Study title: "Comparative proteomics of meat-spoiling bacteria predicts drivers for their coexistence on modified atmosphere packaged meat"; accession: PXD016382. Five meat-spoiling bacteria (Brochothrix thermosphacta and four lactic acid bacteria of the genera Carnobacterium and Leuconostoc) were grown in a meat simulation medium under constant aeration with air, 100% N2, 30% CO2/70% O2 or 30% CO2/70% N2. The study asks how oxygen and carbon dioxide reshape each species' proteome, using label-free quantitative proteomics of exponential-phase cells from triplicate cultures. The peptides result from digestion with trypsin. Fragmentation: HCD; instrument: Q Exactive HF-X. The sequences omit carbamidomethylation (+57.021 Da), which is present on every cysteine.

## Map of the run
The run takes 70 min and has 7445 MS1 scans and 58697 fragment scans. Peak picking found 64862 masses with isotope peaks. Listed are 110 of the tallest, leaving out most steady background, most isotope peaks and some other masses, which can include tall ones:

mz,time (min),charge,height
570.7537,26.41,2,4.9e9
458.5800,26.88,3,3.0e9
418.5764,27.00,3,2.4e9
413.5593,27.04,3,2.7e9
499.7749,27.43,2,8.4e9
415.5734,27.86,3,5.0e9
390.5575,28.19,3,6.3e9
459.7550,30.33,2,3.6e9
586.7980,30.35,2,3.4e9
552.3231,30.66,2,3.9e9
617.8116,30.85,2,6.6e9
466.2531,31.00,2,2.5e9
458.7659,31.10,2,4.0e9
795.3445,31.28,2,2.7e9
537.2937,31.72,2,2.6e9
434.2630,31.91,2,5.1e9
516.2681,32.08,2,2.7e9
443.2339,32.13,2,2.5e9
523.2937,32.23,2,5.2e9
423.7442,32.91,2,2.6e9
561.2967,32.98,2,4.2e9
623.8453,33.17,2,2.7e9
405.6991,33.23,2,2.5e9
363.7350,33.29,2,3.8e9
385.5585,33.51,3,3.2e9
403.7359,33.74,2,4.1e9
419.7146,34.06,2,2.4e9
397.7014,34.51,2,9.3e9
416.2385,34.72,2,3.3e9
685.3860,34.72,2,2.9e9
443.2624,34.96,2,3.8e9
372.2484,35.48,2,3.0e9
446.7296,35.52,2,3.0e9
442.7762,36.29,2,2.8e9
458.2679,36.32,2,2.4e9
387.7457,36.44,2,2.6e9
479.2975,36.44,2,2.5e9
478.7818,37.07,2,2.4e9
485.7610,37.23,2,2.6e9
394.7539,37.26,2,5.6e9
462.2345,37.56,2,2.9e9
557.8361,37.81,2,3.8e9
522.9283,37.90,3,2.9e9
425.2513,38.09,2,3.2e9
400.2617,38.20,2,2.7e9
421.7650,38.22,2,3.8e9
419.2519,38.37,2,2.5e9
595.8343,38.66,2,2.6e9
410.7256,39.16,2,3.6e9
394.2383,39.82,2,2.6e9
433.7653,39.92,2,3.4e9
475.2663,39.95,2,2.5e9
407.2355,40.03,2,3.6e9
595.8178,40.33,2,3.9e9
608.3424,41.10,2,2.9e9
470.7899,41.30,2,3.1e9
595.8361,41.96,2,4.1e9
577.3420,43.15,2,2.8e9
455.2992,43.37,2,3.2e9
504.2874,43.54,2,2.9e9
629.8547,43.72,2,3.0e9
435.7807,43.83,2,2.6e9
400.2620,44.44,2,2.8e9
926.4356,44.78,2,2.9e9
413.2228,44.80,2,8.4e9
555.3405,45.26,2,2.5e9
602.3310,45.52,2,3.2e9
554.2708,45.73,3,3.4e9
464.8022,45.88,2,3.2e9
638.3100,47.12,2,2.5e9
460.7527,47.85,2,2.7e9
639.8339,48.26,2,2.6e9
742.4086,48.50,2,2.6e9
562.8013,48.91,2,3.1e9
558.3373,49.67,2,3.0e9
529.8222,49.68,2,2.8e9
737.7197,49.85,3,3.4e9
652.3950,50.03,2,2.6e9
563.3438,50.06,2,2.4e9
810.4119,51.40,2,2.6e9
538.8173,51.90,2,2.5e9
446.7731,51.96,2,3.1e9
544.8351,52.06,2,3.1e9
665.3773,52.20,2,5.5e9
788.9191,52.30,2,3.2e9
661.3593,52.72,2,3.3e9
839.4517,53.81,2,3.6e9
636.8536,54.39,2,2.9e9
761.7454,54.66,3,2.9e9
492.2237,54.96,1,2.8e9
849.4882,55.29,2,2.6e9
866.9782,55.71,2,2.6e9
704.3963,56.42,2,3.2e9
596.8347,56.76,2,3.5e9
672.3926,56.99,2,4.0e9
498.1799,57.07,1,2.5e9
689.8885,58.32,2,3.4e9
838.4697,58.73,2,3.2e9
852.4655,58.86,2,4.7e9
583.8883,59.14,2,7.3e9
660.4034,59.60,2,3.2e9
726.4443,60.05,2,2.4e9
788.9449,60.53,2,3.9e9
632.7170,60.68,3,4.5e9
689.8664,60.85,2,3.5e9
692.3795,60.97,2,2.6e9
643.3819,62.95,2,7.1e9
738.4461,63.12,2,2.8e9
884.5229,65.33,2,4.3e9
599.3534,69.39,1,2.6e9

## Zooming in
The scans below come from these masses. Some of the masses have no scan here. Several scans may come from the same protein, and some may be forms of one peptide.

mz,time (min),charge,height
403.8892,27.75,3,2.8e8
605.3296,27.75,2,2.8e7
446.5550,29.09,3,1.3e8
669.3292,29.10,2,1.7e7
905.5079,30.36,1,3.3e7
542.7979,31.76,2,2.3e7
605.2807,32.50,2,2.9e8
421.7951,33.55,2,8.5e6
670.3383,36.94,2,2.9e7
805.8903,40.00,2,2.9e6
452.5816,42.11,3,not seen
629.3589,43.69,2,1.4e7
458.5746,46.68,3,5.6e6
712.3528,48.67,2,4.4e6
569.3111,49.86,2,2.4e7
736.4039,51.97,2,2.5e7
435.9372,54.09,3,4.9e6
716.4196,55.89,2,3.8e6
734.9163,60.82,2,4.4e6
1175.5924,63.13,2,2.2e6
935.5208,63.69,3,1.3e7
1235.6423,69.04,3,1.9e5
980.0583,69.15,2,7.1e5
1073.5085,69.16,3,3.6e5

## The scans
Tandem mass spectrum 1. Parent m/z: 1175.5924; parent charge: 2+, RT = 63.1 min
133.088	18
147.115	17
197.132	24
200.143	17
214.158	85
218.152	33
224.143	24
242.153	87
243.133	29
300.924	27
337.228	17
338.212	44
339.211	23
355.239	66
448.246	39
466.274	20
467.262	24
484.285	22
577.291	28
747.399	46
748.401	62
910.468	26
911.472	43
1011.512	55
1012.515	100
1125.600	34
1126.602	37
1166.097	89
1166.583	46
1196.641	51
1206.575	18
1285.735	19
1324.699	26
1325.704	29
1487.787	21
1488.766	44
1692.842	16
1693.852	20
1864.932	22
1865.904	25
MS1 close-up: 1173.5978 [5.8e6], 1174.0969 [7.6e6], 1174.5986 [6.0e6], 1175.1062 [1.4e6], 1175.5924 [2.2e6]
Peak assignments: none made
Putative IDs: no peptide assigned

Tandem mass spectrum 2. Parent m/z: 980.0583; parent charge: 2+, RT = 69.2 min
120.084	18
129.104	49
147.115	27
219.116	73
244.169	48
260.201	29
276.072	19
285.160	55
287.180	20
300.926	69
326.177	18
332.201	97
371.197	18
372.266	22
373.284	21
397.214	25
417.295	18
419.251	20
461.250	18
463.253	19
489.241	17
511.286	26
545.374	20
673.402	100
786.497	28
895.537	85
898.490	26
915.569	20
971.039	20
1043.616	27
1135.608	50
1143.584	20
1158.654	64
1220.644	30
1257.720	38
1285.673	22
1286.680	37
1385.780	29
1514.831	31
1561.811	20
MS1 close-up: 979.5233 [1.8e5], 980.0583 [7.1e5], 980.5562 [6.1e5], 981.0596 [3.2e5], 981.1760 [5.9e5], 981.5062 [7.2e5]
Peak assignments:
mz,ion
147.12,y1
260.20,y2
373.28,y3
545.37,y5
915.57,y8
1043.62,y9
1158.65,y10
1257.72,y11
1385.78,y12
1514.83,y13
219.12,b2
332.20,b3
1286.68,b11
129.10,y1-H2O
898.49,b8-H2O
971.04,p-H2O++
371.20,int. IEQ
120.08,imm(F)
Putative IDs: {"FAIIEQVDQEIQTAILK": "99%"}

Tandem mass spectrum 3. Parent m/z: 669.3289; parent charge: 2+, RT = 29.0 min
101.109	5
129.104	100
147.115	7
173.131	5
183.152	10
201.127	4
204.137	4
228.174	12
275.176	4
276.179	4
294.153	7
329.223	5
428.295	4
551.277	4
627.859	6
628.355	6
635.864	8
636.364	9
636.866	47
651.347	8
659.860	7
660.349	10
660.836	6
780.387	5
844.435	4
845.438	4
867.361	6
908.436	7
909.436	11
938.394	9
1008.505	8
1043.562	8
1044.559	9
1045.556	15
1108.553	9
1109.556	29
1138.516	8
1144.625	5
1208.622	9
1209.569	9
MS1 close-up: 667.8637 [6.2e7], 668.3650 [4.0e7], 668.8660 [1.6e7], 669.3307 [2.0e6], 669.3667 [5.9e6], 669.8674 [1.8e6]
Peak assignments:
mz,ion
867.36,y7
938.39,y8
1138.52,y10
101.11,a1
Putative IDs: {"KASLACVECGSR": "90%"}

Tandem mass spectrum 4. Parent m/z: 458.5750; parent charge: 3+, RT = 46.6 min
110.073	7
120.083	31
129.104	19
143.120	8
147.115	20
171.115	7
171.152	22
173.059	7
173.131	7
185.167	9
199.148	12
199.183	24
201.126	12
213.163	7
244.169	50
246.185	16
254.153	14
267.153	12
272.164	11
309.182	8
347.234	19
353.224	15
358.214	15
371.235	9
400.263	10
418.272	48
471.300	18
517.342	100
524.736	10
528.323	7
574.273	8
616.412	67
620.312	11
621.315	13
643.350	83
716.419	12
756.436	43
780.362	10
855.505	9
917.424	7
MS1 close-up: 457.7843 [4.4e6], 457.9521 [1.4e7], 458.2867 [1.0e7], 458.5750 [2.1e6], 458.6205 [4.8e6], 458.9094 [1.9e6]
Peak assignments:
mz,ion
780.36,y6
917.42,y7
524.74,y8++
574.27,y9++
199.18,a2
110.07,imm(H)
120.08,imm(F)
Putative IDs: {"LIVMHDDFIDR": "90%"}

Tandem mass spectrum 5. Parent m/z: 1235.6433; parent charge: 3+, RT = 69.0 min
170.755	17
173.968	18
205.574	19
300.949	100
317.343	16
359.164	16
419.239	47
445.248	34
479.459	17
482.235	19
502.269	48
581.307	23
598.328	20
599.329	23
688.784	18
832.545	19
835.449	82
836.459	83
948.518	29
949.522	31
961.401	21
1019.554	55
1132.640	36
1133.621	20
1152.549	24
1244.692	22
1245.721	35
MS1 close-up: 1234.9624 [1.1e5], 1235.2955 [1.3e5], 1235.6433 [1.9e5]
Peak assignments:
mz,ion
445.25,y5
502.27,y6
948.52,y10
1019.55,y11
1132.64,y12
1245.72,y13
598.33,b6
599.33,b6 13C
949.52,y10 13C
Putative IDs: {"EALANVYTTDNEAFTSEITQEELIALGYLGGPGSK at M+3": "50%", "EALANVYTTDN[Deamidated]EAFTSEITQEELIALGYLGGPGSK at M+2": "5%", "something else": "45%"}

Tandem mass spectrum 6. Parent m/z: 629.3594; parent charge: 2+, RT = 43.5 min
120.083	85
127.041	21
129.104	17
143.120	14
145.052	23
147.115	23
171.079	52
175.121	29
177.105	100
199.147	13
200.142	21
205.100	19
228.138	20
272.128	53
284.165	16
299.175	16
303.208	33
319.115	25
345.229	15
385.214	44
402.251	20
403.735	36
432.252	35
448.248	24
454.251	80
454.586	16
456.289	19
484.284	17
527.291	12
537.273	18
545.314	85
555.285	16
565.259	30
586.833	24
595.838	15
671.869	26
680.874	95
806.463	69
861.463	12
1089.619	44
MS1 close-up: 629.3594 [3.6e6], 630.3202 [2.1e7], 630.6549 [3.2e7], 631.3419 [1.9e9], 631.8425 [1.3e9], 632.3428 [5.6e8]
Peak assignments:
mz,ion
175.12,y1
Putative IDs: {"SRDVLEALAQR": "60%", "something else": "40%"}

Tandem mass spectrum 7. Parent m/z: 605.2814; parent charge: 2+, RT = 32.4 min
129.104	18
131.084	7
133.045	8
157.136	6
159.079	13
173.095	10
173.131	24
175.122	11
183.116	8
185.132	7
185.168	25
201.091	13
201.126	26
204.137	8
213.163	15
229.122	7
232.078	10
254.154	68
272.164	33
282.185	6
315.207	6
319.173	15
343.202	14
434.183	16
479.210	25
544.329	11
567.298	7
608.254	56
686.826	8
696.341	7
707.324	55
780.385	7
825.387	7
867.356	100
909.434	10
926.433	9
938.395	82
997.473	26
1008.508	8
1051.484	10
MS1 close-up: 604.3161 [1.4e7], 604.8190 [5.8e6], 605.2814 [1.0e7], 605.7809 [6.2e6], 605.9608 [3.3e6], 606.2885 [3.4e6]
Peak assignments:
mz,ion
175.12,y1
479.21,y4
608.25,y5
707.32,y6
867.36,y7
434.18,y7++
938.40,y8
1051.48,y9
159.08,b2
272.16,b3
343.20,b4
254.15,b3-H2O
131.08,a2
315.21,a4
157.14,int. LA-CO
173.13,int. SL-CO
183.12,int. SL-H2O
185.13,int. LA
201.13,int. SL
229.12,int. VE
232.08,int. AC
133.05,imm(C(cam))
Putative IDs: {"ASLACVECGSR": "99%"}

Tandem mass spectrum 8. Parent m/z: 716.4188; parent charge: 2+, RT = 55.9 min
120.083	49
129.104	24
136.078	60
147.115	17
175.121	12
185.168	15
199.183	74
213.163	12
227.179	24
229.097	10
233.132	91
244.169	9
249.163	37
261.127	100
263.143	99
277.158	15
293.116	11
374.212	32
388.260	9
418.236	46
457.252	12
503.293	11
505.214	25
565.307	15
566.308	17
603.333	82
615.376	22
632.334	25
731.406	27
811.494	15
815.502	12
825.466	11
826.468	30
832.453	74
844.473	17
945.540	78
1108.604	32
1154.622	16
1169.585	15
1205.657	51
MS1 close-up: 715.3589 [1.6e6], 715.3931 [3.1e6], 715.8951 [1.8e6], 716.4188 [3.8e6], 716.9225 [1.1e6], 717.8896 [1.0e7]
Peak assignments:
mz,ion
147.12,y1
388.26,y3
503.29,y4
632.33,y5
731.41,y6
832.45,y7
945.54,y8
1108.60,y9
1205.66,y10
603.33,y10++
227.18,b2
129.10,y1-H2O
1154.62,b10-H2O
199.18,a2
233.13,int. PY-CO
249.16,int. YL-CO
261.13,int. PY
277.16,int. YL
374.21,int. IPY
136.08,imm(Y)
Putative IDs: {"LIPYLTVEDQLK": "99%"}

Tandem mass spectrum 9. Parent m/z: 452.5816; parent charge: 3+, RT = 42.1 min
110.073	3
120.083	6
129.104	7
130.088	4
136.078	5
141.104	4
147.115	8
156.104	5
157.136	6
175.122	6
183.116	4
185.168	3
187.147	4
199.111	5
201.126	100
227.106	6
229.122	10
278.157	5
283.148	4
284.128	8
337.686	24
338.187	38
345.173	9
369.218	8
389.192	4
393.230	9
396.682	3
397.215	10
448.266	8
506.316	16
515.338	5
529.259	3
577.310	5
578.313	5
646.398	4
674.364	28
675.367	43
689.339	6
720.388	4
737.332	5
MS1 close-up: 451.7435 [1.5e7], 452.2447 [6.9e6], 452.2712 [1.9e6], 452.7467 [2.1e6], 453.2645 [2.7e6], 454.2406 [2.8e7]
Peak assignments:
mz,ion
175.12,y1
393.23,y3
506.32,y4
737.33,b7
110.07,imm(H)
120.08,imm(F)
Putative IDs: {"GTHPENTLIAFR": "90%"}

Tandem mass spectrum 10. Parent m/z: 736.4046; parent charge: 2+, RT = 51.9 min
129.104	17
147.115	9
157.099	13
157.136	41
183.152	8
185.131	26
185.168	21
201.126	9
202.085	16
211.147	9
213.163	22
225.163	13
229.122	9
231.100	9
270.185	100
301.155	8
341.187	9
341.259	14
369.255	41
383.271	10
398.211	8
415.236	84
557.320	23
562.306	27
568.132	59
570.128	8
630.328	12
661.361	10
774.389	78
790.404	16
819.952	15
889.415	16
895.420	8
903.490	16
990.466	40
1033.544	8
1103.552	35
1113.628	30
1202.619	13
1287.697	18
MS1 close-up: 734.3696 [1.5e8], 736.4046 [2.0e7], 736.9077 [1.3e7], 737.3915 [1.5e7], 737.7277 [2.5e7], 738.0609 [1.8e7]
Peak assignments:
mz,ion
147.12,y1
415.24,y4
562.31,y5
774.39,y7
889.42,y8
990.47,y9
1103.55,y10
1202.62,y11
157.10,b2
270.19,b3
369.26,b4
301.16,y3-NH3
398.21,y4-NH3
129.10,a2
341.26,a4
185.17,int. VI-CO
213.16,int. VI
Putative IDs: {"GVIVLTDPDFPGNK": "99%"}
Likely interfering peptide: AISSPLLEASIDGAK, 2+, precursor 736.42. Ions: b2 185.13, y7 661.36, y8 790.40, y9 903.49, y11 1113.63, y13 1287.70

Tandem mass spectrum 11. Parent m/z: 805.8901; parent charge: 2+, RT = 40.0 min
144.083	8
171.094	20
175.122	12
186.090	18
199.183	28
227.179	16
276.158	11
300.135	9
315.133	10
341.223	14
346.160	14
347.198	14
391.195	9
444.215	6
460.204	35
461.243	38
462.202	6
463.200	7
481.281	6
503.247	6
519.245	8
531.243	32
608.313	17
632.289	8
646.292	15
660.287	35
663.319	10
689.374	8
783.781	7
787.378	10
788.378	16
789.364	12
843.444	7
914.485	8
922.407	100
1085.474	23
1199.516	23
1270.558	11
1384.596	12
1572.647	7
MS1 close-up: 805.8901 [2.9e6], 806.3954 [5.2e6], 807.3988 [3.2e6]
Peak assignments:
mz,ion
175.12,y1
391.20,y3
922.41,y8
1085.47,y9
1199.52,y10
1270.56,y11
1384.60,y12
227.18,b2
341.22,b3
689.37,b6
199.18,a2
300.14,int. NAN
462.20,int. NYPS
463.20,int. NANY
Putative IDs: {"LINANYPSMSESER": "99%"}

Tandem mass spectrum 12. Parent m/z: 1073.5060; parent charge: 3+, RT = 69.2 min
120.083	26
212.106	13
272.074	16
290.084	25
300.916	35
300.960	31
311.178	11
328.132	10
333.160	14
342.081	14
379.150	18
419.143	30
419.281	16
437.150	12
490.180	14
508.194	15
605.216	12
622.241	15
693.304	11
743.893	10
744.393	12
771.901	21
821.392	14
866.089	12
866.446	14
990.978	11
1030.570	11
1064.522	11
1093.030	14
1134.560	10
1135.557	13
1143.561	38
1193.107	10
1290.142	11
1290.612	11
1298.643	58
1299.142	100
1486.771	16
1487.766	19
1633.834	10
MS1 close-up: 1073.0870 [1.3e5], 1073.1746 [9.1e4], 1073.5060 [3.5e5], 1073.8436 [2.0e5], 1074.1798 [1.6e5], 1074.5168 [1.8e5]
Peak assignments:
mz,ion
693.30,y5
821.39,y6
1134.56,y9
1486.77,y13
743.89,y13++
1633.83,y14
990.98,y17++
1064.52,y18++
1093.03,y19++
1143.56,y20++
1193.11,y21++
1298.64,y23++
290.08,b2
437.15,b3
508.19,b4
622.24,b5
1290.14,y23-NH3++
272.07,b2-H2O
419.14,b3-H2O
490.18,b4-H2O
605.22,b5-NH3
212.11,int. NP
311.18,int. PNV
333.16,int. FAN
379.15,int. CFA
120.08,imm(F)
744.39,y13++ 13C
1135.56,y9 13C
1299.14,y23++ 13C
1487.77,y13 13C
Putative IDs: {"ECFANPNVTGFMTDFPALAAEIKEEMER at M+1": "60%", "ECFANPN[Deamidated]VTGFMTDFPALAAEIKEEMER": "20%", "ECFAN[Deamidated]PNVTGFMTDFPALAAEIKEEMER": "5%"}

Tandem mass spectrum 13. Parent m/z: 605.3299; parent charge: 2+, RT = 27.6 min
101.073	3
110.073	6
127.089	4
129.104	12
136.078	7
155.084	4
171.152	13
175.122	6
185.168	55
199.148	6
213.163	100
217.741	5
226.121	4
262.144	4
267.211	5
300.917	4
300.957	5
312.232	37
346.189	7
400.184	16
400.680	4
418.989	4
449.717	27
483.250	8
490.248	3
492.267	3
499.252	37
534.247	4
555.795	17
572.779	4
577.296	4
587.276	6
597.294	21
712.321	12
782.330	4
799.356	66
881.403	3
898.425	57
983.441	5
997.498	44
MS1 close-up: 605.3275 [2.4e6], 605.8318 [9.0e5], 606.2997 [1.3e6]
Peak assignments:
mz,ion
175.12,y1
346.19,y3
483.25,y4
597.29,y5
712.32,y6
799.36,y7
400.18,y7++
898.43,y8
449.72,y8++
997.50,y9
499.25,y9++
555.80,y10++
213.16,b2
312.23,b3
782.33,y7-NH3
881.40,y8-NH3
490.25,y9-H2O++
185.17,a2
171.15,int. VV-CO
199.15,int. VV
110.07,imm(H)
Putative IDs: {"VLVVSDNHGNR": "99%"}

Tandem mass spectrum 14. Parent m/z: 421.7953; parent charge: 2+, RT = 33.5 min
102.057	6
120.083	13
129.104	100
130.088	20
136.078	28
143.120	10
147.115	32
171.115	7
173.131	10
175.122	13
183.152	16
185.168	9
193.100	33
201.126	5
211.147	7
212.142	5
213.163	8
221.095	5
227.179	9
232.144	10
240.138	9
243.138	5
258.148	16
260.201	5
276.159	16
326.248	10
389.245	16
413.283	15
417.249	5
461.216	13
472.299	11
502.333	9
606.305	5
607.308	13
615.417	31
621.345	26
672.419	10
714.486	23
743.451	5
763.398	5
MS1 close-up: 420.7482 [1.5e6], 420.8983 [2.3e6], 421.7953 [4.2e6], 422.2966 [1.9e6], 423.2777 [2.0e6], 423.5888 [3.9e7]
Peak assignments:
mz,ion
147.12,y1
276.16,y2
389.25,y3
502.33,y4
615.42,y5
714.49,y6
129.10,y1-H2O
130.09,y1-NH3
258.15,y2-H2O
211.15,b2-NH3
413.28,p-NH3++
326.25,int. VLL
102.06,imm(E)
Putative IDs: {"KVLLIEK": "99%"}

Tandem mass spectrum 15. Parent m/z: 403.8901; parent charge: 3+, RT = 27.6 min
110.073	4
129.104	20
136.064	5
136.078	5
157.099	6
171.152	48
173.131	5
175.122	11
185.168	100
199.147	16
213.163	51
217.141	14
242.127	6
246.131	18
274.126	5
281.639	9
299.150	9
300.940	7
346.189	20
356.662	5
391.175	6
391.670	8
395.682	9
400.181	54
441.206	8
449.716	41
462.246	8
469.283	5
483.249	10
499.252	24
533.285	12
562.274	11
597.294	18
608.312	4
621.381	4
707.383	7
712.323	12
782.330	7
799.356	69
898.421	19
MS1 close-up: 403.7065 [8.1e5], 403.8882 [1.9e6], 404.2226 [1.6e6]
Same neutral mass as scan 13, at another charge and at about the same time. Recurring here: scan 13's y4, y5, y6, y7, y7++, y8, y8++ and y9++.
Peak assignments:
mz,ion
175.12,y1
346.19,y3
483.25,y4
242.13,y4++
597.29,y5
299.15,y5++
712.32,y6
356.66,y6++
799.36,y7
400.18,y7++
898.42,y8
449.72,y8++
499.25,y9++
213.16,b2
782.33,y7-NH3
391.18,y7-H2O++
391.67,y7-NH3++
441.21,y8-NH3++
185.17,a2
171.15,int. VV-CO
199.15,int. VV
110.07,imm(H)
Putative IDs: {"VLVVSDNHGNR": "99%"}

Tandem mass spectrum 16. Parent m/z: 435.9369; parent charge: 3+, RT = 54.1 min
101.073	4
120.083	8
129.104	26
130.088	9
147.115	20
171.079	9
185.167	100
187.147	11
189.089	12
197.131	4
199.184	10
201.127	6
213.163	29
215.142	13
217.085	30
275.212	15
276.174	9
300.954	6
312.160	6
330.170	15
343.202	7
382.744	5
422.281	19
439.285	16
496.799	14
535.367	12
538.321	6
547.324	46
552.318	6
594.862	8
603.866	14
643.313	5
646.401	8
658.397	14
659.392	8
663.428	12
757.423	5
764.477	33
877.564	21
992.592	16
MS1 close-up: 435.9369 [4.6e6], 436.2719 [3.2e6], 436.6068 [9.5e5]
Peak assignments:
mz,ion
147.12,y1
275.21,y2
422.28,y3
535.37,y4
663.43,y5
764.48,y6
382.74,y6++
877.56,y7
439.29,y7++
992.59,y8
496.80,y8++
547.32,y9++
603.87,y10++
213.16,b2
129.10,y1-H2O
130.09,y1-NH3
646.40,y5-NH3
538.32,y9-H2O++
594.86,y10-H2O++
185.17,a2
187.15,int. LT-CO
189.09,int. TD-CO
197.13,int. LT-H2O
215.14,int. LT
217.09,int. TD
276.17,int. FK
312.16,int. LTD-H2O
330.17,int. LTD
343.20,int. LTQ
101.07,imm(Q)
120.08,imm(F)
Putative IDs: {"VLTDLTQIFKK": "99%"}

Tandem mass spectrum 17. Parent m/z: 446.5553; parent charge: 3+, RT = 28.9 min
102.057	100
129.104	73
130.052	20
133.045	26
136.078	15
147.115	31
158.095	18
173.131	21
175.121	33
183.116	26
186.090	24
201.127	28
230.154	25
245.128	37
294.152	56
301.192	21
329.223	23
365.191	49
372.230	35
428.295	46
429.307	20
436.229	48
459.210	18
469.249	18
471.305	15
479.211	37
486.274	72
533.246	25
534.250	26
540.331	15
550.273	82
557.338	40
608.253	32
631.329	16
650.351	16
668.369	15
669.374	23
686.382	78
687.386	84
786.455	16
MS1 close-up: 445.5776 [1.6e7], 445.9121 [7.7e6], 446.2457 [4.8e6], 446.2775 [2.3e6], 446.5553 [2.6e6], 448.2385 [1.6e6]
Against scan 7, the neutral mass is about 128.10 Da heavier. Shared peaks include scan 7's y1, y4 and y5.
Peak assignments:
mz,ion
175.12,y1
479.21,y4
608.25,y5
631.33,b6
158.10,y1-NH3
245.13,y2-NH3
183.12,b2-NH3
Putative IDs: {"KASLACVECGSR": "90%"}

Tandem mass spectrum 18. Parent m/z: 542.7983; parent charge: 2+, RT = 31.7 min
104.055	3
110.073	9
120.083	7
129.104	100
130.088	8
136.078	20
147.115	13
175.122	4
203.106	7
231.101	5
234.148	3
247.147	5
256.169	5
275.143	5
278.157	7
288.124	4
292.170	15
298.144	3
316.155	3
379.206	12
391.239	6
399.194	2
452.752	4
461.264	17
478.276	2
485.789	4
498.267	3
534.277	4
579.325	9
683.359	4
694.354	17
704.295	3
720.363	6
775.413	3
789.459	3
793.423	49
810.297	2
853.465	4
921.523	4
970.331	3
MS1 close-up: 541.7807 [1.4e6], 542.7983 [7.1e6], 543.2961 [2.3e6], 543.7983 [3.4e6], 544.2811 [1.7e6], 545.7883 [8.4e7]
Peak assignments:
mz,ion
147.12,y1
278.16,y2
379.21,y3
478.28,y4
579.33,y5
694.35,y6
793.42,y7
921.52,y8
461.26,y8++
292.17,b2
391.24,b3
129.10,y1-H2O
130.09,y1-NH3
775.41,y7-H2O
452.75,y8-NH3++
275.14,b2-NH3
298.14,int. VDT-H2O
316.16,int. VDT
104.06,imm(M)
136.08,imm(Y)
Putative IDs: {"YKVDTVTMK": "99%"}

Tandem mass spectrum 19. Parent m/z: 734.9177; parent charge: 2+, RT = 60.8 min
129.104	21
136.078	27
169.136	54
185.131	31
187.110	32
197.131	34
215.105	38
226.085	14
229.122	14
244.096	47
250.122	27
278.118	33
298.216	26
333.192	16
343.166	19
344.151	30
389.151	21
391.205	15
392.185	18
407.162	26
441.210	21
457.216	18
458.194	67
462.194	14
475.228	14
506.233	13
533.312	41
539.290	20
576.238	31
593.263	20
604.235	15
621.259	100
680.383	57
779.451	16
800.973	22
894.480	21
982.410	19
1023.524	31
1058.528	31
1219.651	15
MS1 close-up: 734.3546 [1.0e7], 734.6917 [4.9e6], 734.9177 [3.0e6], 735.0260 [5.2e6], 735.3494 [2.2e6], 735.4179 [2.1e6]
Peak assignments:
mz,ion
1058.53,y9
185.13,b2
298.22,b3
136.08,imm(Y)
Putative IDs: {"LALLSELNFTGYK": "90%"}

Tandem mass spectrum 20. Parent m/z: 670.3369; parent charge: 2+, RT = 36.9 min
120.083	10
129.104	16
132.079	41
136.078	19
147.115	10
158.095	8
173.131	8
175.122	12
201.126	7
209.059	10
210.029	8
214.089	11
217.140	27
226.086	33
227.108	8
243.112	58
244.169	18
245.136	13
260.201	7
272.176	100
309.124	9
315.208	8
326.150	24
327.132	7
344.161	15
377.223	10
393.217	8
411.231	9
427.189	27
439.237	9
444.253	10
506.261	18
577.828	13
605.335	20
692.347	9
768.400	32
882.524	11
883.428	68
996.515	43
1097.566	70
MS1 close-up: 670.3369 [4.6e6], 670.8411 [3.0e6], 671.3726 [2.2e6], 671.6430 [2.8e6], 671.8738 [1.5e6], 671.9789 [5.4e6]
Peak assignments:
mz,ion
175.12,y1
377.22,y3
506.26,y4
605.34,y5
768.40,y6
883.43,y7
996.52,y8
1097.57,y9
243.11,b2
344.16,b3
158.10,y1-NH3
226.09,b2-NH3
326.15,b3-H2O
327.13,b3-NH3
439.24,b4-H2O
136.08,imm(Y)
Putative IDs: {"NQTIDYVETTR": "99%"}

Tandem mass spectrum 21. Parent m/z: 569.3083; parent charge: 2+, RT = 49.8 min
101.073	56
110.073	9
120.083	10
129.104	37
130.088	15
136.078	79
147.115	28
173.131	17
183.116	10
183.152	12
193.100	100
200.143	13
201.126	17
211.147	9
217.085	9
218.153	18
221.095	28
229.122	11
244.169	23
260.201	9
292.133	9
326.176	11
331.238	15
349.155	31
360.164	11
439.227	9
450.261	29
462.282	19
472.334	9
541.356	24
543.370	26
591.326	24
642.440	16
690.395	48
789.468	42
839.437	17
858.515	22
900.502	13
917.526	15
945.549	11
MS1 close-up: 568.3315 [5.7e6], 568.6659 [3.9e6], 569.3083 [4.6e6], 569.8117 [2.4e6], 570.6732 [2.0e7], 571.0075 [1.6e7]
Peak assignments:
mz,ion
147.12,y1
218.15,y2
331.24,y3
462.28,y4
591.33,y5
690.40,y6
789.47,y7
917.53,y8
221.10,b2
349.16,b3
129.10,y1-H2O
130.09,y1-NH3
200.14,y2-H2O
201.13,y2-NH3
900.50,y8-NH3
450.26,y8-H2O++
193.10,a2
229.12,int. VE
292.13,int. YQ
360.16,int. VEM
101.07,imm(Q)
136.08,imm(Y)
Putative IDs: {"GYQVVEMLAK": "99%"}

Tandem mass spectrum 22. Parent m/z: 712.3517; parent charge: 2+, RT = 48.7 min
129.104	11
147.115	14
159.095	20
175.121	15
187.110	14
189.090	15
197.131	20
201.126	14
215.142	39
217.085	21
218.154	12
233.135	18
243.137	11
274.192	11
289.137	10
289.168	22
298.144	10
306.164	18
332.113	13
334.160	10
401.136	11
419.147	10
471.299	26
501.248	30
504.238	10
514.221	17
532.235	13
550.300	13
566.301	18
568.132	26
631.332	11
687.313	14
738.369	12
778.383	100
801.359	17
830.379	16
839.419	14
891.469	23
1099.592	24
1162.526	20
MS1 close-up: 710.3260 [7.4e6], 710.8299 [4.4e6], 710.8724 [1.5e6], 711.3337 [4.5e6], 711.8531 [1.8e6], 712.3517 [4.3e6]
Peak assignments:
mz,ion
175.12,y1
274.19,y2
566.30,y4
778.38,y6
891.47,y7
217.09,b2
332.11,b3
419.15,b4
532.24,b5
401.14,b4-H2O
514.22,b5-H2O
189.09,a2
504.24,a5
Putative IDs: {"SEDSLIPDYEVR at M+1": "99%"}

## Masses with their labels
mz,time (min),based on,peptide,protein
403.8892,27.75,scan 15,VLVVSDNHGNR,ysnB
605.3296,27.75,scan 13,VLVVSDNHGNR,ysnB
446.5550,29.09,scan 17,KASLACVECGSR,rpmG
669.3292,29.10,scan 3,KASLACVECGSR,rpmG
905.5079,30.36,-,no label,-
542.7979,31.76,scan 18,YKVDTVTMK,NAD(P)/FAD-dependent oxidoreductase (A0A1D2KAW5)
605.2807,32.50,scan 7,ASLACVECGSR,rpmG
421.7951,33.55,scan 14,KVLLIEK,NAD(P)/FAD-dependent oxidoreductase (A0A1D2KAW5)
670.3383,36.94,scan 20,NQTIDYVETTR,NAD(P)/FAD-dependent oxidoreductase (A0A1D2KAW5)
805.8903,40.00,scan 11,LINANYPSMSESER,MurR/RpiR family transcriptional regulator (A0A1D2KY18)
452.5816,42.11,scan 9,GTHPENTLIAFR,Glycerophosphodiester phosphodiesterase (A0A1D2K7A2)
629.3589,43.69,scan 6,SRDVLEALAQR (uncertain),"NAD(P)/FAD-dependent oxidoreductase (A0A1D2KAW5), if the peptide is right"
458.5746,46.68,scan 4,LIVMHDDFIDR,Glycerophosphodiester phosphodiesterase (A0A1D2K7A2)
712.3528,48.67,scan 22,SEDSLIPDYEVR at M+1,MurR/RpiR family transcriptional regulator (A0A1D2KY18)
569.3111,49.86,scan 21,GYQVVEMLAK,ABC transporter ATP-binding protein (A0A1D2KCC4)
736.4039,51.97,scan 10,GVIVLTDPDFPGNK,rnmV
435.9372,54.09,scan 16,VLTDLTQIFKK,ysnB
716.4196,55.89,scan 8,LIPYLTVEDQLK,ABC transporter ATP-binding protein (A0A1D2KCC4)
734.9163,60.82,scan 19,LALLSELNFTGYK,MurR/RpiR family transcriptional regulator (A0A1D2KY18)
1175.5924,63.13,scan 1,no label,-
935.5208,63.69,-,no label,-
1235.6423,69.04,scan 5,EALANVYTTDNEAFTSEITQEELIALGYLGGPGSK at M+3 (only a guess),"rnmV, if the peptide is right"
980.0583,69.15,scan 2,FAIIEQVDQEIQTAILK,MurR/RpiR family transcriptional regulator (A0A1D2KY18)
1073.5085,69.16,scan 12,ECFANPNVTGFMTDFPALAAEIKEEMER at M+1 (uncertain),Glycerophosphodiester phosphodiesterase (A0A1D2K7A2)

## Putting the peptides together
- Scans 2, 11, 19 and 22: 4 peptides of MurR/RpiR family transcriptional regulator (CNY62_05555, A0A1D2KY18). These scans cover residues 3-16, 77-93 and 208-232 of its 258 residues.
- Scans 3, 7 and 17: 2 peptides of Large ribosomal subunit protein bL33 (rpmG, A0A1D2KGP9). These scans cover residues 4-15 of its 49 residues.
- Scans 4, 9 and 12: 3 peptides of Glycerophosphodiester phosphodiesterase (CNY62_12165, A0A1D2K7A2). These scans cover residues 12-23, 45-55 and 211-238 of its 243 residues.
- Scans 8 and 21: 2 peptides of ABC transporter ATP-binding protein (BTBSAS_10224, A0A1D2KCC4). These scans cover residues 97-108 and 177-186 of its 230 residues.
- Scans 13, 15 and 16: 2 peptides of Phosphoesterase (ysnB, A0A1D2KT03). These scans cover residues 3-13 and 159-169 of its 169 residues.
- Scans 14, 18 and 20: 3 peptides of NAD(P)/FAD-dependent oxidoreductase (CNY62_09535, A0A1D2KAW5). These scans cover residues 27-33, 140-150 and 263-271 of its 431 residues. Scan 6 may belong here too.